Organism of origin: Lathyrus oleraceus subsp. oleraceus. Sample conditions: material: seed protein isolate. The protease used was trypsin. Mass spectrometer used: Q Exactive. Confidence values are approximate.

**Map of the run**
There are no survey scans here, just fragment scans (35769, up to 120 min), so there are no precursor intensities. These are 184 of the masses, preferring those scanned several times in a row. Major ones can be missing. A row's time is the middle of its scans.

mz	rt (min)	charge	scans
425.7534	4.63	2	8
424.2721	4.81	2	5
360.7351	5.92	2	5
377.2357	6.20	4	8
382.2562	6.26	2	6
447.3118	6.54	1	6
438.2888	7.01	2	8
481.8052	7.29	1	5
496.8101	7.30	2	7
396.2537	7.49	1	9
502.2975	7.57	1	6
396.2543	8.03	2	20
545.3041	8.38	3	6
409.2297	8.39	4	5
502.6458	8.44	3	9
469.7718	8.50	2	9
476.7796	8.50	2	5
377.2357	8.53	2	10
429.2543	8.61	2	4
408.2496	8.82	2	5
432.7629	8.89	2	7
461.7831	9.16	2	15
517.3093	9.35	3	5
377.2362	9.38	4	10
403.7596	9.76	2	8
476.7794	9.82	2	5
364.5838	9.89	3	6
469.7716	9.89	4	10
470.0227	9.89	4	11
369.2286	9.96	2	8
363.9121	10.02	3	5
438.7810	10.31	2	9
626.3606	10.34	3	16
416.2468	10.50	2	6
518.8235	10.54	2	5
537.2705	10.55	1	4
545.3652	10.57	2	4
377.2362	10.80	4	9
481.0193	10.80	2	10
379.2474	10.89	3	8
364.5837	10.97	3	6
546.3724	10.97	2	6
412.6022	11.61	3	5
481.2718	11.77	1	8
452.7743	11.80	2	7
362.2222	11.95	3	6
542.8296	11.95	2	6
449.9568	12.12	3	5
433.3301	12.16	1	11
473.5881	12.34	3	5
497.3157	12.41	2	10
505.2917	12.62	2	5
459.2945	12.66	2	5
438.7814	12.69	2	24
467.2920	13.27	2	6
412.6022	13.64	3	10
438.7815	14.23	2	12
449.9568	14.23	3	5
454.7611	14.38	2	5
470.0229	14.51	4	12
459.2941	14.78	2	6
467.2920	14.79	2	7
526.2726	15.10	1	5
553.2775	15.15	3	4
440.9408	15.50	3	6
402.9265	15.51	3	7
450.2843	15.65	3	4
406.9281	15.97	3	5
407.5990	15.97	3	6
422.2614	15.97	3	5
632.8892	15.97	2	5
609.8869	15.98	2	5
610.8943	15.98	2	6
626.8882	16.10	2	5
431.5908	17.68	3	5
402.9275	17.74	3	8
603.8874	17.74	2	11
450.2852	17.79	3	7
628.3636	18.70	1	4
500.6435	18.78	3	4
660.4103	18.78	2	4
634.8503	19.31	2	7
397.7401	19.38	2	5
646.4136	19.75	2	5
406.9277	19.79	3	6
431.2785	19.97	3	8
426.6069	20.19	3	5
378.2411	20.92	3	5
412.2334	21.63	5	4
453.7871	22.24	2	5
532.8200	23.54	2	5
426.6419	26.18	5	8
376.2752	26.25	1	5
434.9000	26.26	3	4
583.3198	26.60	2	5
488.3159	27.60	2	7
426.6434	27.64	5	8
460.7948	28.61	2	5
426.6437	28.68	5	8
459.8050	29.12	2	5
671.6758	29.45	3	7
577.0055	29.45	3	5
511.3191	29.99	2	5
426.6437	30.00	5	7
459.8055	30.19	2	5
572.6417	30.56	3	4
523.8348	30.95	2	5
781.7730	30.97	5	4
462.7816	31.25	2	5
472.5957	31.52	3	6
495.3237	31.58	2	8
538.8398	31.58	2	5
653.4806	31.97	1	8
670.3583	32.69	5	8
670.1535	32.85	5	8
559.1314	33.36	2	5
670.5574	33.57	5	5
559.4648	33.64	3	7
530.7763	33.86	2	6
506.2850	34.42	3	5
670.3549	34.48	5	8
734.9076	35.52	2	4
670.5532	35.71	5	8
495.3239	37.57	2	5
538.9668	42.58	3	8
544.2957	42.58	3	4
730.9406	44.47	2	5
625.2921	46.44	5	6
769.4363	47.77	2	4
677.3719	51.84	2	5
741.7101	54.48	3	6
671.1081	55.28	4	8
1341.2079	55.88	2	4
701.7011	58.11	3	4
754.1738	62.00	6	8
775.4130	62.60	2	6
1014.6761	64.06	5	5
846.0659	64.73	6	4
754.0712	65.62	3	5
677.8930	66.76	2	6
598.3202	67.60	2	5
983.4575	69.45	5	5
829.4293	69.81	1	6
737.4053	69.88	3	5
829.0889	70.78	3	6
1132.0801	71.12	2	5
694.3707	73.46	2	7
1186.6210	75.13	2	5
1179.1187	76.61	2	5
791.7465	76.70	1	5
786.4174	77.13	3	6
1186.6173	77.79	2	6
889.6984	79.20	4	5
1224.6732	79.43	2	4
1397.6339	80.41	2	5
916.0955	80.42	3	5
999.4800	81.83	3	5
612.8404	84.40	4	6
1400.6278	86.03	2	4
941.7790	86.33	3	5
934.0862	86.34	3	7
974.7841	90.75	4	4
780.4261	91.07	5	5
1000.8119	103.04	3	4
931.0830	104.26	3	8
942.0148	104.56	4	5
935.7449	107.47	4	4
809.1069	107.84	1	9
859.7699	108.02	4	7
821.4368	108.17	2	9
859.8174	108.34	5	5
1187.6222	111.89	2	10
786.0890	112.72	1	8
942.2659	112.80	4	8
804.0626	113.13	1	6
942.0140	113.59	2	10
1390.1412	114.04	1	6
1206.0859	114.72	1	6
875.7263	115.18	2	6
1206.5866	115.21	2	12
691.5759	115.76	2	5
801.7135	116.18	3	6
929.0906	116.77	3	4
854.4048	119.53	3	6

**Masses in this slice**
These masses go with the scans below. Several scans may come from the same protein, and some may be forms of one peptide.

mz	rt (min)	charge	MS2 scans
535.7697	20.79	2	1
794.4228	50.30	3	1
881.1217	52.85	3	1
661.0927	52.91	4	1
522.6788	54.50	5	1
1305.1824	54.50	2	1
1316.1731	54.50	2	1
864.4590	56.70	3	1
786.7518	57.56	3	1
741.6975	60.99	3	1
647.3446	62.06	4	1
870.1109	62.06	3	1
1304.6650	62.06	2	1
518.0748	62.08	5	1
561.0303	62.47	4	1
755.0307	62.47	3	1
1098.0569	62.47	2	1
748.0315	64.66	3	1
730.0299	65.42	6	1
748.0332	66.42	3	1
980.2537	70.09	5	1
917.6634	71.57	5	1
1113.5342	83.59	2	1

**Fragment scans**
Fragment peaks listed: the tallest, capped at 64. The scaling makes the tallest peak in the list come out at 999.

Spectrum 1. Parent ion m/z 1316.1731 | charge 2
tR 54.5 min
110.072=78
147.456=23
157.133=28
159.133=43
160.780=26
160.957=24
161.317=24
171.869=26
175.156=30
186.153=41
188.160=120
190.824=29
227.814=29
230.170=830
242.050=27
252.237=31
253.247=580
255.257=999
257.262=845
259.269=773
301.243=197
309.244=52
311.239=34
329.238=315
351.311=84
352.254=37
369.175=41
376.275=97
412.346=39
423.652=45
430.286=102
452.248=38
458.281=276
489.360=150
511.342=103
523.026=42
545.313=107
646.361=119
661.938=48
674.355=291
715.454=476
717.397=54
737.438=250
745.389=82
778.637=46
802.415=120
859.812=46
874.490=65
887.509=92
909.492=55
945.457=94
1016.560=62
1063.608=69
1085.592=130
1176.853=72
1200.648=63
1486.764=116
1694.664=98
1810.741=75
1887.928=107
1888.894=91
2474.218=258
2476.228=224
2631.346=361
Ranking:
- (+229.16)-VESEAGLTETWNPNHPELK(+229.16) plus a sodium ion in place of a proton (+21.982 Da), site not determined (very likely, 90%)
Fragment ions: 376.275 y1; 489.360 y2; 737.438 y4; 874.490 y5; 1085.592 y7; 1486.764 y10; 329.238 b1; 458.281 b2; 545.313 b3; 674.355 b4; 745.389 b5; 802.415 b6; 301.243 a1; 430.286 a2; 646.361 a4; 717.397 a5; 2631.346 precursor; 110.072 H immonium; 230.170 tag ion

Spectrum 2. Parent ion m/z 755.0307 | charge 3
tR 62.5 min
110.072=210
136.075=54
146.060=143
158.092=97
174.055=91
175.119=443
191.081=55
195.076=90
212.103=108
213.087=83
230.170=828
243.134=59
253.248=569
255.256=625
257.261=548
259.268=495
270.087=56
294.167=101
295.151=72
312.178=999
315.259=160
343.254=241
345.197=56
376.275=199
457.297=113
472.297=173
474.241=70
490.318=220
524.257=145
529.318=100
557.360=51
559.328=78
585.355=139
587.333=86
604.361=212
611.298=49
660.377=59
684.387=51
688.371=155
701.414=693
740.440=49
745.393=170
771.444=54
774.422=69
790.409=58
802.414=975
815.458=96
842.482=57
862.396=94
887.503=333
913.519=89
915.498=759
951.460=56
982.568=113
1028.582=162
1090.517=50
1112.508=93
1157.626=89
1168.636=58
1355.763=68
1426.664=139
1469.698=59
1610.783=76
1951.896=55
Ranking:
- (+229.16)-LNQC(+45.99)QLDSINALEPDHR with a sodium ion in place of a proton (+21.982 Da) (unlocalised) (toss-up, 40%)
Fragment ions: 175.119 y1; 312.178 y2; 524.257 y4; 951.460 y8; 343.254 b1; 457.297 b2; 585.355 b3; 1112.508 b7; 1426.664 b10; 1610.783 b12; 1951.896 b15; 158.092 y1-17; 294.167 y2-18; 295.151 y2-17; 315.259 a1; 557.360 a3; 110.072 H immonium; 230.170 tag ion

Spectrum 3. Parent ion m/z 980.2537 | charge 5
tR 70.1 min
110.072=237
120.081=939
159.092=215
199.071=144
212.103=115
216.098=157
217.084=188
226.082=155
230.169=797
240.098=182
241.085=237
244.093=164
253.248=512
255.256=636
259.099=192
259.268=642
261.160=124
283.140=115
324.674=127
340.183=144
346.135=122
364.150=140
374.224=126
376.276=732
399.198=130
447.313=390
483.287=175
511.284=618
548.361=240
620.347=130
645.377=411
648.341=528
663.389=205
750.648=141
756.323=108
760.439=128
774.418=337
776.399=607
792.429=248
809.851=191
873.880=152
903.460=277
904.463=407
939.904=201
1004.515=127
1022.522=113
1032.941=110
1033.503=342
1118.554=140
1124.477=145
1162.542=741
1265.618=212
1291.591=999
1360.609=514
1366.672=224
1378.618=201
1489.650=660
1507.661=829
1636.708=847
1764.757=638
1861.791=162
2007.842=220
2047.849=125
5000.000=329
Ranking:
- (+229.16)-SGHHQQQ(-17.03)EESEEQNEGNSVLSGFSSEFLAQTFNTEEDTAK(+229.16) (long shot, 30%)
- (+229.16)-SGHHQQ(-17.03)QEESEEQNEGNSVLSGFSSEFLAQTFNTEEDTAK(+229.16) (long shot, 5%)
Fragment ions, taking the likeliest candidate: 376.276 y1; 447.313 y2; 548.361 y3; 663.389 y4; 792.429 y5; 1022.522 y7; 374.224 b2; 511.284 b3; 648.341 b4; 324.674 b4^2+; 776.399 b5; 904.463 b6; 1360.609 b10; 1489.650 b11; 809.851 b12^2+; 873.880 b13^2+; 1124.477 b18^2+; 645.377 y4-18; 774.418 y5-18; 903.460 y6-18; 1004.515 y7-18; 1118.554 y8-18; 1265.618 y9-18; 1366.672 y10-18; 483.287 a3; 620.347 a4; 199.071 internal ES-18; 212.103 internal QQ(-17.03)-28; 216.098 internal NT; 217.084 internal ES; 226.082 internal NE-18; 240.098 internal QQ(-17.03); 244.093 internal NE; 261.160 internal FL; 364.150 internal SEF; 110.072 H immonium; 120.081 F immonium; 230.169 tag ion

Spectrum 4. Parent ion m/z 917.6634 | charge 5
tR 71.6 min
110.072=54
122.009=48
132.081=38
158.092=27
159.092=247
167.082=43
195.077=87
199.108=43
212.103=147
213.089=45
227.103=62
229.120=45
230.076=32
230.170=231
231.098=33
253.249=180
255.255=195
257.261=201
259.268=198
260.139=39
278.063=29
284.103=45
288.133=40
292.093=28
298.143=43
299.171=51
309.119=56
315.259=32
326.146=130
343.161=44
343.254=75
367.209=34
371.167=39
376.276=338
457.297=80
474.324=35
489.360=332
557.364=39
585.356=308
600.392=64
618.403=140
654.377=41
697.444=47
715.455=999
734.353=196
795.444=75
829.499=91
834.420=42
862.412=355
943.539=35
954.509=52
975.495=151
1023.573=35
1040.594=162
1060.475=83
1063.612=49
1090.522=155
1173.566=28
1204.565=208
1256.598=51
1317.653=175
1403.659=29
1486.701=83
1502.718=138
Ranking: no peptide assigned

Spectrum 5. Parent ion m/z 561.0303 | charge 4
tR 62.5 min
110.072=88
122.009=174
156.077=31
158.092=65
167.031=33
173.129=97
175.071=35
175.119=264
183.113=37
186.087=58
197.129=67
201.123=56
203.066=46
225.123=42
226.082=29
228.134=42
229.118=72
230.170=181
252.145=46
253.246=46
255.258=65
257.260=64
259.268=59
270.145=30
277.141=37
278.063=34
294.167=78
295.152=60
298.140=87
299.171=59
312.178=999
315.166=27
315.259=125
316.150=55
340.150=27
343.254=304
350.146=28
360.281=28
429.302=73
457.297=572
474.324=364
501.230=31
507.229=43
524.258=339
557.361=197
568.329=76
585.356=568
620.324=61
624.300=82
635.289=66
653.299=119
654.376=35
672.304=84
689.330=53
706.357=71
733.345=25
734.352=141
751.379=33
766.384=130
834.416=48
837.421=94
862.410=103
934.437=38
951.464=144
Ranking:
- [+229.1629]-LNQC[+45.9877]QLDSINALEPDHR (very likely, 90%)
Fragment ions: 175.119 y1; 312.178 y2; 524.258 y4; 653.299 y5; 766.384 y6; 837.421 y7; 951.464 y8; 343.254 b1; 457.297 b2; 585.356 b3; 734.352 b4; 862.410 b5; 158.092 y1-17; 294.167 y2-18; 295.152 y2-17; 507.229 y4-17; 635.289 y5-18; 934.437 y8-17; 568.329 b3-17; 315.259 a1; 429.302 a2; 557.361 a3; 706.357 a4; 834.416 a5; 173.129 internal SI-28; 175.071 internal DS-28; 183.113 internal SI-18; 186.087 internal NA; 201.123 internal SI; 203.066 internal DS; 228.134 internal IN; 229.118 internal LD; 278.063 internal QC[+45.9877]; 298.140 internal LDS-18; 299.171 internal INA; 315.166 internal SIN; 316.150 internal LDS; 350.146 internal PDH; 110.072 H immonium; 230.170 tag ion

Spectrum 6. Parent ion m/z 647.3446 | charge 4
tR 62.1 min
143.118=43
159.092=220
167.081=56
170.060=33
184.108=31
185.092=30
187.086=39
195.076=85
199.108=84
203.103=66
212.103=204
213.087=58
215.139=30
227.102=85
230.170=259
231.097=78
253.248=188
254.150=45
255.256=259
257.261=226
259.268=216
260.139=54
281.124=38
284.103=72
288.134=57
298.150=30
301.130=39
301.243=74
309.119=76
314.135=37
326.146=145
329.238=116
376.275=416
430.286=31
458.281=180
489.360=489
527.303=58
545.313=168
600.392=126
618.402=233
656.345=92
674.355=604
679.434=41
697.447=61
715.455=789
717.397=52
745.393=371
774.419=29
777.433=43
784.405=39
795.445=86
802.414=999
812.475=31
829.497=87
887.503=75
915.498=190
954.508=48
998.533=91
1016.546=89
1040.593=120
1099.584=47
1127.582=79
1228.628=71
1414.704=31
Ranking:
- (+229.16)-VESEAGLTETWNPNNPELK(+229.16) (near certain, 99%)
Fragment ions: 376.275 y1; 489.360 y2; 618.402 y3; 715.455 y4; 829.497 y5; 1040.593 y7; 329.238 b1; 458.281 b2; 545.313 b3; 674.355 b4; 745.393 b5; 802.414 b6; 915.498 b7; 1016.546 b8; 600.392 y3-18; 697.447 y4-18; 812.475 y5-17; 527.303 b3-18; 656.345 b4-18; 784.405 b6-18; 998.533 b8-18; 1127.582 b9-18; 1228.628 b10-18; 1414.704 b11-18; 301.243 a1; 430.286 a2; 717.397 a5; 774.419 a6; 887.503 a7; 184.108 internal NP-28; 199.108 internal PE-28; 203.103 internal TE-28; 212.103 internal NP; 213.087 internal TE-18; 215.139 internal LT; 227.102 internal PE; 231.097 internal TE; 260.139 internal TW-28; 288.134 internal TW; 301.130 internal WN; 326.146 internal NPN; 159.092 W immonium; 230.170 tag ion

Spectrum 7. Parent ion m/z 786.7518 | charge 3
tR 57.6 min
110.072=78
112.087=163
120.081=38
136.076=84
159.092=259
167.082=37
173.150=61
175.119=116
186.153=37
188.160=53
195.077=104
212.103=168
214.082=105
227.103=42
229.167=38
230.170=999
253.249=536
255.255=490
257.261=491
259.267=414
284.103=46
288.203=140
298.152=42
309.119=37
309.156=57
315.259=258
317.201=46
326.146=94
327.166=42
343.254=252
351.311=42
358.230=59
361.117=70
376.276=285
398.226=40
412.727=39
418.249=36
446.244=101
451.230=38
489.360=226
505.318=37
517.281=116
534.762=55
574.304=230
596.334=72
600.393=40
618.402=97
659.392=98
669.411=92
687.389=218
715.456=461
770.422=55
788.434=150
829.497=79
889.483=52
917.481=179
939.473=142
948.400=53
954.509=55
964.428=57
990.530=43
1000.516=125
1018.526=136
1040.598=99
Against scan 6, the neutral mass is about 228.12 Da lighter. Recurring here: scan 6's y1, y2, y3, y4, y5 and y7. Shifted by that mass: that scan's b3 to 317.201 (b1 here), b4 to 446.244 (b2 here), b5 to 517.281 (b3 here), b6 to 574.304 (b4 here), b7 to 687.389 (b5 here).
Ranking:
- (+229.16)-SEAGLTETWNPNNPELK(+229.16) (near certain, 99%)
Fragment ions: 376.276 y1; 489.360 y2; 618.402 y3; 715.456 y4; 358.230 y4^2+; 829.497 y5; 1040.598 y7; 317.201 b1; 446.244 b2; 517.281 b3; 574.304 b4; 687.389 b5; 788.434 b6; 917.481 b7; 1018.526 b8; 600.393 y3-18; 770.422 b6-18; 1000.516 b8-18; 418.249 a2; 659.392 a5; 889.483 a7; 990.530 a8; 326.146 internal NPN; 159.092 W immonium; 230.170 tag ion

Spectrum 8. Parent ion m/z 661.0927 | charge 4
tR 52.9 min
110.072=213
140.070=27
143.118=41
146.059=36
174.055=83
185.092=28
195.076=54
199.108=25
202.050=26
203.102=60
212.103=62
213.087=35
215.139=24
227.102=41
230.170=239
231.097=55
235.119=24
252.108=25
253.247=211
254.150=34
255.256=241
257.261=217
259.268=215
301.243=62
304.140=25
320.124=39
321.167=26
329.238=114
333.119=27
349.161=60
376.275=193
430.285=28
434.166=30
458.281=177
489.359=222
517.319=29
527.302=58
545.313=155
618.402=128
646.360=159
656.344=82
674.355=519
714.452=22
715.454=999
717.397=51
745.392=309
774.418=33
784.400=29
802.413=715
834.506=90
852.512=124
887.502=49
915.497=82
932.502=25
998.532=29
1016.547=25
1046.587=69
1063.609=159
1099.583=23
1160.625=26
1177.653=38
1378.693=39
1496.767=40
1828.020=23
Compared with scan 1, the neutral mass is about 10.01 Da heavier. The peaks in common include that scan's b1, b2, b3, b4, b5, b6, y1 and y2. Moved by the same mass: that scan's y10 to 1496.767.
Ranking:
- (+229.16)-VESEAGLTETW(+31.99)NPNHPELK(+229.16) (very likely, 90%)
Fragment ions: 376.275 y1; 489.359 y2; 618.402 y3; 715.454 y4; 852.512 y5; 1063.609 y7; 1177.653 y8; 1496.767 y10; 329.238 b1; 458.281 b2; 545.313 b3; 674.355 b4; 745.392 b5; 802.413 b6; 915.497 b7; 1016.547 b8; 834.506 y5-18; 1046.587 y7-17; 1160.625 y8-17; 1378.693 y9-17; 527.302 b3-18; 656.344 b4-18; 784.400 b6-18; 998.532 b8-18; 301.243 a1; 430.285 a2; 517.319 a3; 646.360 a4; 717.397 a5; 774.418 a6; 887.502 a7; 199.108 internal PE-28; 203.102 internal TE-28; 212.103 internal NP; 213.087 internal TE-18; 215.139 internal LT; 227.102 internal PE; 231.097 internal TE; 235.119 internal HP; 252.108 internal NH; 320.124 internal TW(+31.99); 333.119 internal W(+31.99)N; 349.161 internal PNH; 434.166 internal TW(+31.99)N; 110.072 H immonium; 230.170 tag ion

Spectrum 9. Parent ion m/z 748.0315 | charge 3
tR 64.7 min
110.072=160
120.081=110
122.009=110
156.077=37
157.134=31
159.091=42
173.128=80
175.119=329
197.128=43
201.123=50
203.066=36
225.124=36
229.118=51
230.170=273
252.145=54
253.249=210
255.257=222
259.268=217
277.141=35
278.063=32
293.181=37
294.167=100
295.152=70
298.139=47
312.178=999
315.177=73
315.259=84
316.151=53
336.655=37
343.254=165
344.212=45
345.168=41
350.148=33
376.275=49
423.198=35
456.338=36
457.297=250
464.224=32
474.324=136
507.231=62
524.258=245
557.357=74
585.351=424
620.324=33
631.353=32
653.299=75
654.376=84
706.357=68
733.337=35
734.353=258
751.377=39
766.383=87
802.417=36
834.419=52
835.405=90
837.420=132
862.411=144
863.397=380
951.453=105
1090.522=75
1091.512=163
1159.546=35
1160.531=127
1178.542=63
Against scan 5, the neutral mass is about 0.98 Da heavier. Recurring here: that scan's b3, b4, y1, y2, y4, y5, y6 and y7. Moved by the same mass: scan 5's b5 to 863.397.
Ranking:
- [+229.1629]-LNQC[+45.9877]Q[+0.9840]LDSINALEPDHR (likely, 70%)
- [+229.1629]-LNQC[+45.9877]QLDSIN[+0.9840]ALEPDHR (long shot, 10%)
Fragment ions, taking the likeliest candidate: 175.119 y1; 312.178 y2; 524.258 y4; 653.299 y5; 766.383 y6; 837.420 y7; 343.254 b1; 457.297 b2; 585.351 b3; 734.353 b4; 863.397 b5; 1091.512 b7; 1178.542 b8; 294.167 y2-18; 295.152 y2-17; 507.231 y4-17; 1160.531 b8-18; 315.259 a1; 557.357 a3; 706.357 a4; 835.405 a5; 173.128 internal SI-28; 201.123 internal SI; 203.066 internal DS; 229.118 internal LD; 278.063 internal QC[+45.9877]; 298.139 internal LDS-18; 316.151 internal LDS; 350.148 internal PDH; 110.072 H immonium; 230.170 tag ion

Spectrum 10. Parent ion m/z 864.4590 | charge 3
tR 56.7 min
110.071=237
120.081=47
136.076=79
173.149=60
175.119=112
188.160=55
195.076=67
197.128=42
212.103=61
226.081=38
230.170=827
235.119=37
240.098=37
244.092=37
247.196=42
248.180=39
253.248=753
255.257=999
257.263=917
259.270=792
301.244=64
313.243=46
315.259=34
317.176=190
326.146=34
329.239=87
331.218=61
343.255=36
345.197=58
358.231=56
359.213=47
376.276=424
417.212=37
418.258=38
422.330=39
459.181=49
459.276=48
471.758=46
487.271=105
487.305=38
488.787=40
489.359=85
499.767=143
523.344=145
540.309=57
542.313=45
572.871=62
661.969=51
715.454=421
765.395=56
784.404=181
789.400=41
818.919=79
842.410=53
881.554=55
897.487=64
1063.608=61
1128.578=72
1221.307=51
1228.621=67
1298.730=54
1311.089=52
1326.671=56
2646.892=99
Ranking:
- (+229.16)-VES(-18.01)EAGLTETWNPNHPELK(+229.16) (long shot, 20%)
- (+229.16)-VE(-18.01)SEAGLTETWNPNHPELK(+229.16) (long shot, 10%)
- (+229.16)-VESE(-18.01)AGLTETWNPNHPELK(+229.16) (long shot, 10%)
Fragment ions, taking the likeliest candidate: 376.276 y1; 489.359 y2; 715.454 y4; 358.231 y4^2+; 1063.608 y7; 329.239 b1; 784.404 b6; 897.487 b7; 1228.621 b10; 301.244 a1; 110.071 H immonium; 230.170 tag ion

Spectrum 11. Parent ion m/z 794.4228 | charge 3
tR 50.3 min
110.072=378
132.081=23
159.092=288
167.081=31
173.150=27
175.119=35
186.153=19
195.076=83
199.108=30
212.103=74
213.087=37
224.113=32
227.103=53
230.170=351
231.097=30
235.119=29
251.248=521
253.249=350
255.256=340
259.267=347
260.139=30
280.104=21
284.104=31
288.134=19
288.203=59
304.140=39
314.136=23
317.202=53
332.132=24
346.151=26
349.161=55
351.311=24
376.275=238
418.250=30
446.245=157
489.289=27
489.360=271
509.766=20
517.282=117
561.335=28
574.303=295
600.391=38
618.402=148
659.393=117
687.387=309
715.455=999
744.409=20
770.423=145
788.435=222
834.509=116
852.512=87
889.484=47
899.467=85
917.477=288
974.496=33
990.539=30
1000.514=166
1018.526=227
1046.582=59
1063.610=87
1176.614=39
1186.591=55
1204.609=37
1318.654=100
Relative to scan 8, this peptide measures about 260.10 Da lighter. Shared peaks include that scan's y1, y2, y3, y4, y5 and y7.
Ranking:
- (+229.16)-SEAGLTETWNPNHPELK(+229.16) (near certain, 99%)
Fragment ions: 376.275 y1; 489.360 y2; 618.402 y3; 715.455 y4; 852.512 y5; 1063.610 y7; 317.202 b1; 446.245 b2; 517.282 b3; 574.303 b4; 687.387 b5; 788.435 b6; 917.477 b7; 1018.526 b8; 1204.609 b9; 1318.654 b10; 600.391 y3-18; 834.509 y5-18; 1046.582 y7-17; 770.423 b6-18; 899.467 b7-18; 1000.514 b8-18; 1186.591 b9-18; 418.250 a2; 489.289 a3; 659.393 a5; 889.484 a7; 1176.614 a9; 199.108 internal PE-28; 212.103 internal NP; 213.087 internal TE-18; 227.103 internal PE; 231.097 internal TE; 235.119 internal HP; 260.139 internal TW-28; 288.134 internal TW; 349.161 internal PNH; 110.072 H immonium; 159.092 W immonium; 230.170 tag ion

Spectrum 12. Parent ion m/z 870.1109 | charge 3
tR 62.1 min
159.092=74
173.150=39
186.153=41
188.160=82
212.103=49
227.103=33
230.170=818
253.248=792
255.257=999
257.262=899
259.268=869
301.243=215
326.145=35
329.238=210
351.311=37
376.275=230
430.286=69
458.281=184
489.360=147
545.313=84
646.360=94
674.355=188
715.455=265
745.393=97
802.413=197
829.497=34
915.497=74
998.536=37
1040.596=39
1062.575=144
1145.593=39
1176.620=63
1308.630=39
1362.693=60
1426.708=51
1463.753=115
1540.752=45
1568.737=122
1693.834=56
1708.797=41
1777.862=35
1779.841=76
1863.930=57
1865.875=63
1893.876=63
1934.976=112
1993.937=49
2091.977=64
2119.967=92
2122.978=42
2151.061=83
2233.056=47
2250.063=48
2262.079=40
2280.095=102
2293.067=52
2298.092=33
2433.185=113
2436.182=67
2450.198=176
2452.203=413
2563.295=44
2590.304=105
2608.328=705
Ranking: no peptide assigned

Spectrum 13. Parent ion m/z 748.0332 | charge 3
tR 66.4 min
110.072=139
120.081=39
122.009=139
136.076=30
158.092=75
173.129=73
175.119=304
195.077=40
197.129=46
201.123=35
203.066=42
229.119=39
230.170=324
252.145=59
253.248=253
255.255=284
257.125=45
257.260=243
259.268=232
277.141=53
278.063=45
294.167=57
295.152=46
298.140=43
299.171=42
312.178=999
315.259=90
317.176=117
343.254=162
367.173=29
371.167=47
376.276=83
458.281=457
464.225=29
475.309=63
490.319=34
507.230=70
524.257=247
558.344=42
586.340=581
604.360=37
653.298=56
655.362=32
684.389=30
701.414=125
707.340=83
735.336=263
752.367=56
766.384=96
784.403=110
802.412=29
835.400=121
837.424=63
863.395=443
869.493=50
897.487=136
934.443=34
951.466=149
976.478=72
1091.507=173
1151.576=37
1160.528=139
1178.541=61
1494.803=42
Relative to scan 5, the neutral mass is about 0.99 Da heavier. Shared peaks include that scan's b1, y1, y2, y4, y5, y6, y7 and y8. Shifted by that mass: scan 5's b2 to 458.281, b3 to 586.340, b4 to 735.336, b5 to 863.395.
Ranking:
- [+229.1629]-LN[+0.9840]QC[+45.9877]QLDSINALEPDHR (very likely, 90%)
Fragment ions: 175.119 y1; 312.178 y2; 524.257 y4; 653.298 y5; 766.384 y6; 837.424 y7; 951.466 y8; 1151.576 y10; 343.254 b1; 458.281 b2; 586.340 b3; 735.336 b4; 863.395 b5; 976.478 b6; 1091.507 b7; 1178.541 b8; 158.092 y1-17; 294.167 y2-18; 295.152 y2-17; 507.230 y4-17; 934.443 y8-17; 1160.528 b8-18; 315.259 a1; 558.344 a3; 707.340 a4; 835.400 a5; 173.129 internal SI-28; 201.123 internal SI; 203.066 internal DS; 229.119 internal LD; 278.063 internal QC[+45.9877]; 299.171 internal INA; 110.072 H immonium; 230.170 tag ion

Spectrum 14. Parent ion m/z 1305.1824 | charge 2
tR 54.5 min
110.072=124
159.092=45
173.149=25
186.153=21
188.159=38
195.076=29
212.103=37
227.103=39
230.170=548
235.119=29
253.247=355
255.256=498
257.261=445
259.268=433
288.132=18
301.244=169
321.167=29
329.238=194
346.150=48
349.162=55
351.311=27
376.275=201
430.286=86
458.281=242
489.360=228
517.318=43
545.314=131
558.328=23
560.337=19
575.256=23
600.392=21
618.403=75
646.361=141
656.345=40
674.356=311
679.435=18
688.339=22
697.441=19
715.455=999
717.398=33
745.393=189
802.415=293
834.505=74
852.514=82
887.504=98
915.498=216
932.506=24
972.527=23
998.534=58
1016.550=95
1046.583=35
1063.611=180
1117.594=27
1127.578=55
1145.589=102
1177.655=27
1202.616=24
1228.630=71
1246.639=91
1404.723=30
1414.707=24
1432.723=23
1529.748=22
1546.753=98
Relative to scan 1, this peptide measures about 21.98 Da lighter. Recurring here: that scan's b1, b2, b3, b4, b5, b6, y1 and y2. Shifted by that mass: scan 1's y4 to 715.455, y5 to 852.514, y7 to 1063.611.
Ranking:
- (+229.16)-VESEAGLTETWNPNHPELK(+229.16) (near certain, 99%)
Fragment ions: 376.275 y1; 489.360 y2; 618.403 y3; 715.455 y4; 852.514 y5; 1063.611 y7; 1177.655 y8; 329.238 b1; 458.281 b2; 545.314 b3; 674.356 b4; 745.393 b5; 802.415 b6; 915.498 b7; 1016.550 b8; 1145.589 b9; 1246.639 b10; 1432.723 b11; 1546.753 b12; 600.392 y3-18; 697.441 y4-18; 834.505 y5-18; 1046.583 y7-17; 656.345 b4-18; 998.534 b8-18; 1127.578 b9-18; 1228.630 b10-18; 1414.707 b11-18; 301.244 a1; 430.286 a2; 517.318 a3; 646.361 a4; 717.398 a5; 887.504 a7; 1117.594 a9; 1404.723 a11; 212.103 internal NP; 227.103 internal PE; 235.119 internal HP; 288.132 internal TW; 349.162 internal PNH; 575.256 internal PNHPE; 688.339 internal PNHPEL; 110.072 H immonium; 159.092 W immonium; 230.170 tag ion

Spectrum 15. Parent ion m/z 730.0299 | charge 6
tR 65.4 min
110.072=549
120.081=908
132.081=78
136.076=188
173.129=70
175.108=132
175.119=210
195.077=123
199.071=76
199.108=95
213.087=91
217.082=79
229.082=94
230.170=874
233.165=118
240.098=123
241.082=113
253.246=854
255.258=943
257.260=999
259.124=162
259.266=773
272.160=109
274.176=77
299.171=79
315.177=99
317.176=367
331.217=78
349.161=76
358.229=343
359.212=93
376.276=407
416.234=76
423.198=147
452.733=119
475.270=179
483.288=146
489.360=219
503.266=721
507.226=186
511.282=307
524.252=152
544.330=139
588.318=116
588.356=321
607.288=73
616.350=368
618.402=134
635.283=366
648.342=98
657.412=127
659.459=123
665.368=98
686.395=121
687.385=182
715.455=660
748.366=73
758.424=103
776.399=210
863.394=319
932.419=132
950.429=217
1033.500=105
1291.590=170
Relative to scan 14, the neutral mass is about 1765.79 Da heavier. Recurring here: that scan's y1, y2, y3 and y4.
Ranking:
- [+229.1629]-QC[+45.9877]QLDSINALEPDHRVESEAGLTETWNPNHPELK[+229.1629] (very likely, 90%)
Fragment ions: 376.276 y1; 489.360 y2; 618.402 y3; 715.455 y4; 358.229 b1; 507.226 b2; 635.283 b3; 748.366 b4; 863.394 b5; 950.429 b6; 475.270 y6-17^2+; 932.419 b6-18; 607.288 a3; 272.160 internal GLT; 299.171 internal INA; 349.161 internal PNH; 110.072 H immonium; 230.170 tag ion

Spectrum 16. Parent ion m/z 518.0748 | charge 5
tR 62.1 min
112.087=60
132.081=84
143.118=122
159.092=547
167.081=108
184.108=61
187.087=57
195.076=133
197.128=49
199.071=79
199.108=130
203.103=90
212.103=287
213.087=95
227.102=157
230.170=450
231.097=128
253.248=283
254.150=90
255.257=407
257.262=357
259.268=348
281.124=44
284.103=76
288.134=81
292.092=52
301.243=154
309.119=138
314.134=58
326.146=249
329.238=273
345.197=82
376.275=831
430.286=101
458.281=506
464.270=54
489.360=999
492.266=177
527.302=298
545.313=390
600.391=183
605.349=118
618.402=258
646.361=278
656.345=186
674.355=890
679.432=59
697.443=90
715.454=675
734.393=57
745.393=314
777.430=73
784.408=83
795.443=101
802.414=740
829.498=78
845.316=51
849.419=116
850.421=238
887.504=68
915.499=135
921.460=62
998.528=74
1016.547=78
The same neutral mass as scan 6, in a different charge state and at about the same time. Shared peaks include scan 6's b6, b7, b8, y1, y2, y3, y4 and y5.
Ranking:
- (+229.16)-VESEAGLTETWNPNNPELK(+229.16) (near certain, 99%)
Fragment ions: 376.275 y1; 489.360 y2; 618.402 y3; 715.454 y4; 829.498 y5; 329.238 b1; 458.281 b2; 545.313 b3; 674.355 b4; 745.393 b5; 802.414 b6; 915.499 b7; 1016.547 b8; 600.391 y3-18; 697.443 y4-18; 527.302 b3-18; 656.345 b4-18; 784.408 b6-18; 998.528 b8-18; 301.243 a1; 430.286 a2; 646.361 a4; 887.504 a7; 184.108 internal NP-28; 199.108 internal PE-28; 203.103 internal TE-28; 212.103 internal NP; 213.087 internal TE-18; 227.102 internal PE; 231.097 internal TE; 288.134 internal TW; 326.146 internal NPN; 159.092 W immonium; 230.170 tag ion

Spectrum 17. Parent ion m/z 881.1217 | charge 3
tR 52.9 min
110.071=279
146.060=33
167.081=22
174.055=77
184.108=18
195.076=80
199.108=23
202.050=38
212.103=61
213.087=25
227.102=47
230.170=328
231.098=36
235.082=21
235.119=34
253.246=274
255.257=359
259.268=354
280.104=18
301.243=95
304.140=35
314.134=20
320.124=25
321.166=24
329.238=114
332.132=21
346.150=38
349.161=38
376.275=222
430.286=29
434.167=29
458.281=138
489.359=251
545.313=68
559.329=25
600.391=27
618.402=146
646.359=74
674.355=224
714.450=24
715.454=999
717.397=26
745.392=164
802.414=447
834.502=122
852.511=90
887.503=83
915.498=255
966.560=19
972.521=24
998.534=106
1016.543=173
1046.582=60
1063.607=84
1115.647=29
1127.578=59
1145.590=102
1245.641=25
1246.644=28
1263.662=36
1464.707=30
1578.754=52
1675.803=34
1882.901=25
The same neutral mass as scan 8, in a different charge state and at about the same time. Shared peaks include scan 8's b7, b8, y1, y2, y3, y4, y5 and y7.
Ranking:
- (+229.16)-VESEAGLTETW(+31.99)NPNHPELK(+229.16) (very likely, 90%)
Fragment ions: 376.275 y1; 489.359 y2; 618.402 y3; 715.454 y4; 852.511 y5; 966.560 y6; 1063.607 y7; 329.238 b1; 458.281 b2; 545.313 b3; 674.355 b4; 745.392 b5; 802.414 b6; 915.498 b7; 1016.543 b8; 1145.590 b9; 1246.644 b10; 1464.707 b11; 1578.754 b12; 1675.803 b13; 600.391 y3-18; 834.502 y5-18; 1046.582 y7-17; 998.534 b8-18; 1127.578 b9-18; 301.243 a1; 430.286 a2; 646.359 a4; 717.397 a5; 887.503 a7; 184.108 internal NP-28; 199.108 internal PE-28; 212.103 internal NP; 213.087 internal TE-18; 227.102 internal PE; 231.098 internal TE; 235.119 internal HP; 320.124 internal TW(+31.99); 349.161 internal PNH; 434.167 internal TW(+31.99)N; 110.071 H immonium; 230.170 tag ion

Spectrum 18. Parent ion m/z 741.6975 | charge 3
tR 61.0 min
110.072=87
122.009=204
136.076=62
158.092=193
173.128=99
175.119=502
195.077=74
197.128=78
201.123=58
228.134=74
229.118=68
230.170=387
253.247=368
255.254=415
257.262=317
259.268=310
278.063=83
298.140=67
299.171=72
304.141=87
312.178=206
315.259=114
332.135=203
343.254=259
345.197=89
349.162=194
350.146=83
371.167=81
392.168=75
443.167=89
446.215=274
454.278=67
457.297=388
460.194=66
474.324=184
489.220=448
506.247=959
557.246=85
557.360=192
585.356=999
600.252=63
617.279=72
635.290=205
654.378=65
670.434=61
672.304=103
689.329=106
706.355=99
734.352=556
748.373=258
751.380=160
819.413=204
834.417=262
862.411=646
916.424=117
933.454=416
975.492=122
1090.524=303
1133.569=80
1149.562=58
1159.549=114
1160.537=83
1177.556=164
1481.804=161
Ranking:
- [+229.1629]-LNQC[+45.9877]QLDSINALEPD[-18.0106]HR (toss-up, 40%)
Fragment ions: 175.119 y1; 312.178 y2; 506.247 y4; 635.290 y5; 748.373 y6; 819.413 y7; 933.454 y8; 1133.569 y10; 343.254 b1; 457.297 b2; 585.356 b3; 734.352 b4; 862.411 b5; 975.492 b6; 1090.524 b7; 1177.556 b8; 158.092 y1-17; 392.168 y3-17; 489.220 y4-17; 617.279 y5-18; 916.424 y8-17; 1159.549 b8-18; 1160.537 b8-17; 315.259 a1; 557.360 a3; 706.355 a4; 834.417 a5; 1149.562 a8; 173.128 internal SI-28; 195.077 internal PD[-18.0106]; 201.123 internal SI; 228.134 internal IN; 229.118 internal LD; 278.063 internal QC[+45.9877]; 299.171 internal INA; 332.135 internal PD[-18.0106]H; 110.072 H immonium; 230.170 tag ion

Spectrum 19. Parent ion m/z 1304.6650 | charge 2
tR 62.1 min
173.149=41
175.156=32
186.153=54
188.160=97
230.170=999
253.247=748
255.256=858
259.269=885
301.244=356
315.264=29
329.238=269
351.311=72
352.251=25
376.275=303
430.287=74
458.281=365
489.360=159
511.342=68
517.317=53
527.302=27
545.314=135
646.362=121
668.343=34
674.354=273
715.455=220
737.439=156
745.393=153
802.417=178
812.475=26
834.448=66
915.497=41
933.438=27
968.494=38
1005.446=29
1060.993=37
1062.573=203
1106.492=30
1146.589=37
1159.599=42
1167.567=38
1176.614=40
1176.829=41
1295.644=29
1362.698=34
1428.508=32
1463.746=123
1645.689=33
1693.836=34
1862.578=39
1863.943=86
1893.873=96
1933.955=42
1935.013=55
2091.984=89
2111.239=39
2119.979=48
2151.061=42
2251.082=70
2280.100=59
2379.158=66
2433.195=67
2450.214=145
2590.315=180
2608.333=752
Compared with scan 6, the neutral mass is about 21.97 Da heavier. Recurring here: scan 6's b2, b3, b4, b5, b6, b7, y1 and y2. Shifted by that mass: that scan's y7 to 1062.573.
Ranking:
- (+229.16)-VESEAGLTETWNPNNPELK(+229.16) + a sodium ion in place of a proton (+21.982 Da) (site open) (very likely, 90%)
Fragment ions: 376.275 y1; 489.360 y2; 737.439 y4; 1062.573 y7; 1176.614 y8; 1362.698 y9; 1463.746 y10; 1693.836 y12; 1863.943 y14; 2151.061 y17; 2280.100 y18; 329.238 b1; 458.281 b2; 545.314 b3; 674.354 b4; 745.393 b5; 802.417 b6; 915.497 b7; 2119.979 b17; 834.448 y5-17; 1159.599 y8-17; 527.302 b3-18; 301.244 a1; 430.287 a2; 517.317 a3; 646.362 a4; 2091.984 a17; 2608.333 precursor; 230.170 tag ion

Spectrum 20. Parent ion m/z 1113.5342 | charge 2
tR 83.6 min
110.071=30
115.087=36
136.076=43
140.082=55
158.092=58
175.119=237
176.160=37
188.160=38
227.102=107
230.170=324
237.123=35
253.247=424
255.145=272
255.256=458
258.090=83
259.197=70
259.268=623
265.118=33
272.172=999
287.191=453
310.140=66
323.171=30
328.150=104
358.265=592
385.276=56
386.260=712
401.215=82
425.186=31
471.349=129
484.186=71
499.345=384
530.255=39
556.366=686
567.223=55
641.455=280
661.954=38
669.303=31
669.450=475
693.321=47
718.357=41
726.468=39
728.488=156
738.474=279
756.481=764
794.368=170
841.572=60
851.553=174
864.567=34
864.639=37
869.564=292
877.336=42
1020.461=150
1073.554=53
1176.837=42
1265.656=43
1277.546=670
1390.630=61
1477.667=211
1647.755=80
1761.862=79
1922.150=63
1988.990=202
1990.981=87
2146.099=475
Ranking:
- [+229.1629]-GVLGLSFPGC[+45.9877]PETYEEPR (very likely, 90%)
Fragment ions: 175.119 y1; 272.172 y2; 401.215 y3; 530.255 y4; 693.321 y5; 794.368 y6; 1020.461 y8; 287.191 b1; 386.260 b2; 499.345 b3; 556.366 b4; 669.450 b5; 756.481 b6; 158.092 y1-17; 255.145 y2-17; 738.474 b6-18; 259.197 a1; 358.265 a2; 471.349 a3; 641.455 a5; 728.488 a6; 227.102 internal PE; 237.123 internal TY-28; 265.118 internal TY; 310.140 internal PET-18; 328.150 internal PET; 136.076 Y immonium; 230.170 tag ion

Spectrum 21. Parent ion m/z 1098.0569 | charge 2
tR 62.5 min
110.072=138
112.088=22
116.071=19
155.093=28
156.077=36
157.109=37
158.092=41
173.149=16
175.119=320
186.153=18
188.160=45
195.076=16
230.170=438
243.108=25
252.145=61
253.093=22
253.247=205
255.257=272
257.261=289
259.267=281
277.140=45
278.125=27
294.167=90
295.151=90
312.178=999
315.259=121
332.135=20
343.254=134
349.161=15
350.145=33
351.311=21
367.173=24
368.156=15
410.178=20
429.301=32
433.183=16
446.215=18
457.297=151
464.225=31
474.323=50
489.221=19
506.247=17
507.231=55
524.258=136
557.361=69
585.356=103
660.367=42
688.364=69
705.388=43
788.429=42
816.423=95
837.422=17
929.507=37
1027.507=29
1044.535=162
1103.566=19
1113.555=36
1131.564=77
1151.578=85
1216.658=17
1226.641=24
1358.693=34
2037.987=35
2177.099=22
Against scan 5, this peptide measures about 45.99 Da lighter. The peaks in common include scan 5's b1, b2, b3, y1, y2, y4 and y7. Shifted by that mass: scan 5's b4 to 688.364, b5 to 816.423.
Ranking:
- [+229.1629]-LNQCQLDSINALEPDHR (very likely, 90%)
Fragment ions: 175.119 y1; 312.178 y2; 524.258 y4; 837.422 y7; 1151.578 y10; 343.254 b1; 457.297 b2; 585.356 b3; 688.364 b4; 816.423 b5; 929.507 b6; 1044.535 b7; 1131.564 b8; 1358.693 b10; 157.109 y1-18; 158.092 y1-17; 294.167 y2-18; 295.151 y2-17; 410.178 y3-17; 506.247 y4-18; 507.231 y4-17; 1027.507 b7-17; 1113.555 b8-18; 1226.641 b9-18; 315.259 a1; 429.301 a2; 557.361 a3; 660.367 a4; 788.429 a5; 1103.566 a8; 243.108 internal NQ; 253.093 internal DH; 350.145 internal PDH; 110.072 H immonium; 112.088 R-17 immonium; 230.170 tag ion

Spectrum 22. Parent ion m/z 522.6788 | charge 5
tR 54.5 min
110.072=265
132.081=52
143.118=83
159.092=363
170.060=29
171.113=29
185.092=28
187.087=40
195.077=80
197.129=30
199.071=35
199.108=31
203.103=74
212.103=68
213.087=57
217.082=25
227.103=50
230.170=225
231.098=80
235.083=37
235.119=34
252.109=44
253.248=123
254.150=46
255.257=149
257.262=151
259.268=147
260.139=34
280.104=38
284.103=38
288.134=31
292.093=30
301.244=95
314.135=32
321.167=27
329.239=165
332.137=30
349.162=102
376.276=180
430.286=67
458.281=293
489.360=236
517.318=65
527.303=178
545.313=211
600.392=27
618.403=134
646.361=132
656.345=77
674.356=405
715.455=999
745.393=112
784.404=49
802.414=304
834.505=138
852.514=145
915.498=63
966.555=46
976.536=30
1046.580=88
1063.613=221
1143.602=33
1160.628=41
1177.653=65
The same neutral mass as scan 14, in a different charge state and at about the same time. The peaks in common include scan 14's b7, y1, y2, y3, y4, y5, y7 and y8.
Ranking:
- (+229.16)-VESEAGLTETWNPNHPELK(+229.16) (near certain, 99%)
Fragment ions: 376.276 y1; 489.360 y2; 618.403 y3; 715.455 y4; 852.514 y5; 966.555 y6; 1063.613 y7; 1177.653 y8; 329.239 b1; 458.281 b2; 545.313 b3; 674.356 b4; 745.393 b5; 802.414 b6; 915.498 b7; 600.392 y3-18; 834.505 y5-18; 1046.580 y7-17; 1160.628 y8-17; 527.303 b3-18; 656.345 b4-18; 784.404 b6-18; 301.244 a1; 430.286 a2; 517.318 a3; 646.361 a4; 143.118 internal GL-28; 171.113 internal GL; 199.071 internal ES-18; 199.108 internal PE-28; 203.103 internal TE-28; 212.103 internal NP; 213.087 internal TE-18; 217.082 internal ES; 227.103 internal PE; 231.098 internal TE; 235.119 internal HP; 252.109 internal NH; 260.139 internal TW-28; 288.134 internal TW; 349.162 internal PNH; 110.072 H immonium; 159.092 W immonium; 230.170 tag ion

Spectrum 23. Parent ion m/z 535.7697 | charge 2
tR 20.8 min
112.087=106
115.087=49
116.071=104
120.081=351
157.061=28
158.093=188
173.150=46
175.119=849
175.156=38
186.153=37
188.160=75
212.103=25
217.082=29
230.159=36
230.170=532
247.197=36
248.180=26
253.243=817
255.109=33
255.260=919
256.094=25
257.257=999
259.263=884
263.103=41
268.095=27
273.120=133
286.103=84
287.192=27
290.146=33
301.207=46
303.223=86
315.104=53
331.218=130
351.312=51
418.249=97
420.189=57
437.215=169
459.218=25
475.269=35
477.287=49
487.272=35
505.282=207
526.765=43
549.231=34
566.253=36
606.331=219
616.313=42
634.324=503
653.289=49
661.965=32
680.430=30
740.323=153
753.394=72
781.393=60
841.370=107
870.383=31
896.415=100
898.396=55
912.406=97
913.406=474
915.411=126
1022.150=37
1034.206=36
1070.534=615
Ranking:
- (+229.16)-TSSEFDR (near certain, 99%)
Fragment ions: 175.119 y1; 290.146 y2; 437.215 y3; 566.253 y4; 653.289 y5; 740.323 y6; 331.218 b1; 418.249 b2; 505.282 b3; 634.324 b4; 781.393 b5; 896.415 b6; 158.093 y1-17; 273.120 y2-17; 420.189 y3-17; 549.231 y4-17; 487.272 b3-18; 616.313 b4-18; 303.223 a1; 477.287 a3; 606.331 a4; 753.394 a5; 526.765 precursor-18^2+; 1070.534 precursor; 112.087 R-17 immonium; 120.081 F immonium; 230.170 tag ion

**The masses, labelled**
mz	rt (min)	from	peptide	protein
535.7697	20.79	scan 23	(+229.16)-TSSEFDR	LEGJ
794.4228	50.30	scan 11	(+229.16)-SEAGLTETWNPNHPELK(+229.16)	LEGJ
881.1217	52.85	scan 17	(+229.16)-VESEAGLTETW(+31.99)NPNHPELK(+229.16)	LEGJ
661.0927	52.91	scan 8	(+229.16)-VESEAGLTETW(+31.99)NPNHPELK(+229.16)	LEGJ
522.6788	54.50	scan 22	(+229.16)-VESEAGLTETWNPNHPELK(+229.16)	LEGJ
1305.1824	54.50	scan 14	(+229.16)-VESEAGLTETWNPNHPELK(+229.16)	LEGJ
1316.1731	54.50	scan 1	(+229.16)-VESEAGLTETWNPNHPELK(+229.16) + a sodium ion in place of a proton (+21.982 Da) (site open)	LEGJ
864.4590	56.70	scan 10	(+229.16)-VES(-18.01)EAGLTETWNPNHPELK(+229.16) (only a guess)	LEGJ, if the peptide is right
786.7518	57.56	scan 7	(+229.16)-SEAGLTETWNPNNPELK(+229.16)	a variant or close relative of LEGJ
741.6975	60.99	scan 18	[+229.1629]-LNQC[+45.9877]QLDSINALEPD[-18.0106]HR (only a guess)	LEGJ, if the peptide is right
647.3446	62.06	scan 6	(+229.16)-VESEAGLTETWNPNNPELK(+229.16)	a variant or close relative of LEGJ
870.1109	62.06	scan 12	unlabelled	-
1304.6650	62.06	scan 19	(+229.16)-VESEAGLTETWNPNNPELK(+229.16) and a sodium ion in place of a proton (+21.982 Da), position not fixed by the fragments	a variant or close relative of LEGJ
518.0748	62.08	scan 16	(+229.16)-VESEAGLTETWNPNNPELK(+229.16)	a variant or close relative of LEGJ
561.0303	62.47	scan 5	[+229.1629]-LNQC[+45.9877]QLDSINALEPDHR	LEGJ
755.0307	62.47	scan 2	(+229.16)-LNQC(+45.99)QLDSINALEPDHR with a sodium ion in place of a proton (+21.982 Da) (unlocalised) (only a guess)	LEGJ, if the peptide is right
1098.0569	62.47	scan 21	[+229.1629]-LNQCQLDSINALEPDHR	LEGJ
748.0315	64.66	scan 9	[+229.1629]-LNQC[+45.9877]Q[+0.9840]LDSINALEPDHR (uncertain)	LEGJ, if the peptide is right
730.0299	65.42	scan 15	[+229.1629]-QC[+45.9877]QLDSINALEPDHRVESEAGLTETWNPNHPELK[+229.1629]	LEGJ
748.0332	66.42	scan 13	[+229.1629]-LN[+0.9840]QC[+45.9877]QLDSINALEPDHR	LEGJ
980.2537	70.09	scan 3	(+229.16)-SGHHQQQ(-17.03)EESEEQNEGNSVLSGFSSEFLAQTFNTEEDTAK(+229.16) (only a guess)	a variant or close relative of LEGJ, if the peptide is right
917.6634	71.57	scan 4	unlabelled	-
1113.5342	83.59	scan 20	[+229.1629]-GVLGLSFPGC[+45.9877]PETYEEPR	LEGJ

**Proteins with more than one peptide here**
- Scans 1, 5, 6, 7, 8, 11, 13, 14, 15, 16, 17, 19, 20, 21, 22 and 23: 8 peptides of Legumin J (LEGJ, P05692) or of its close relatives. Scans 2, 3, 9, 10 and 18 may belong here too.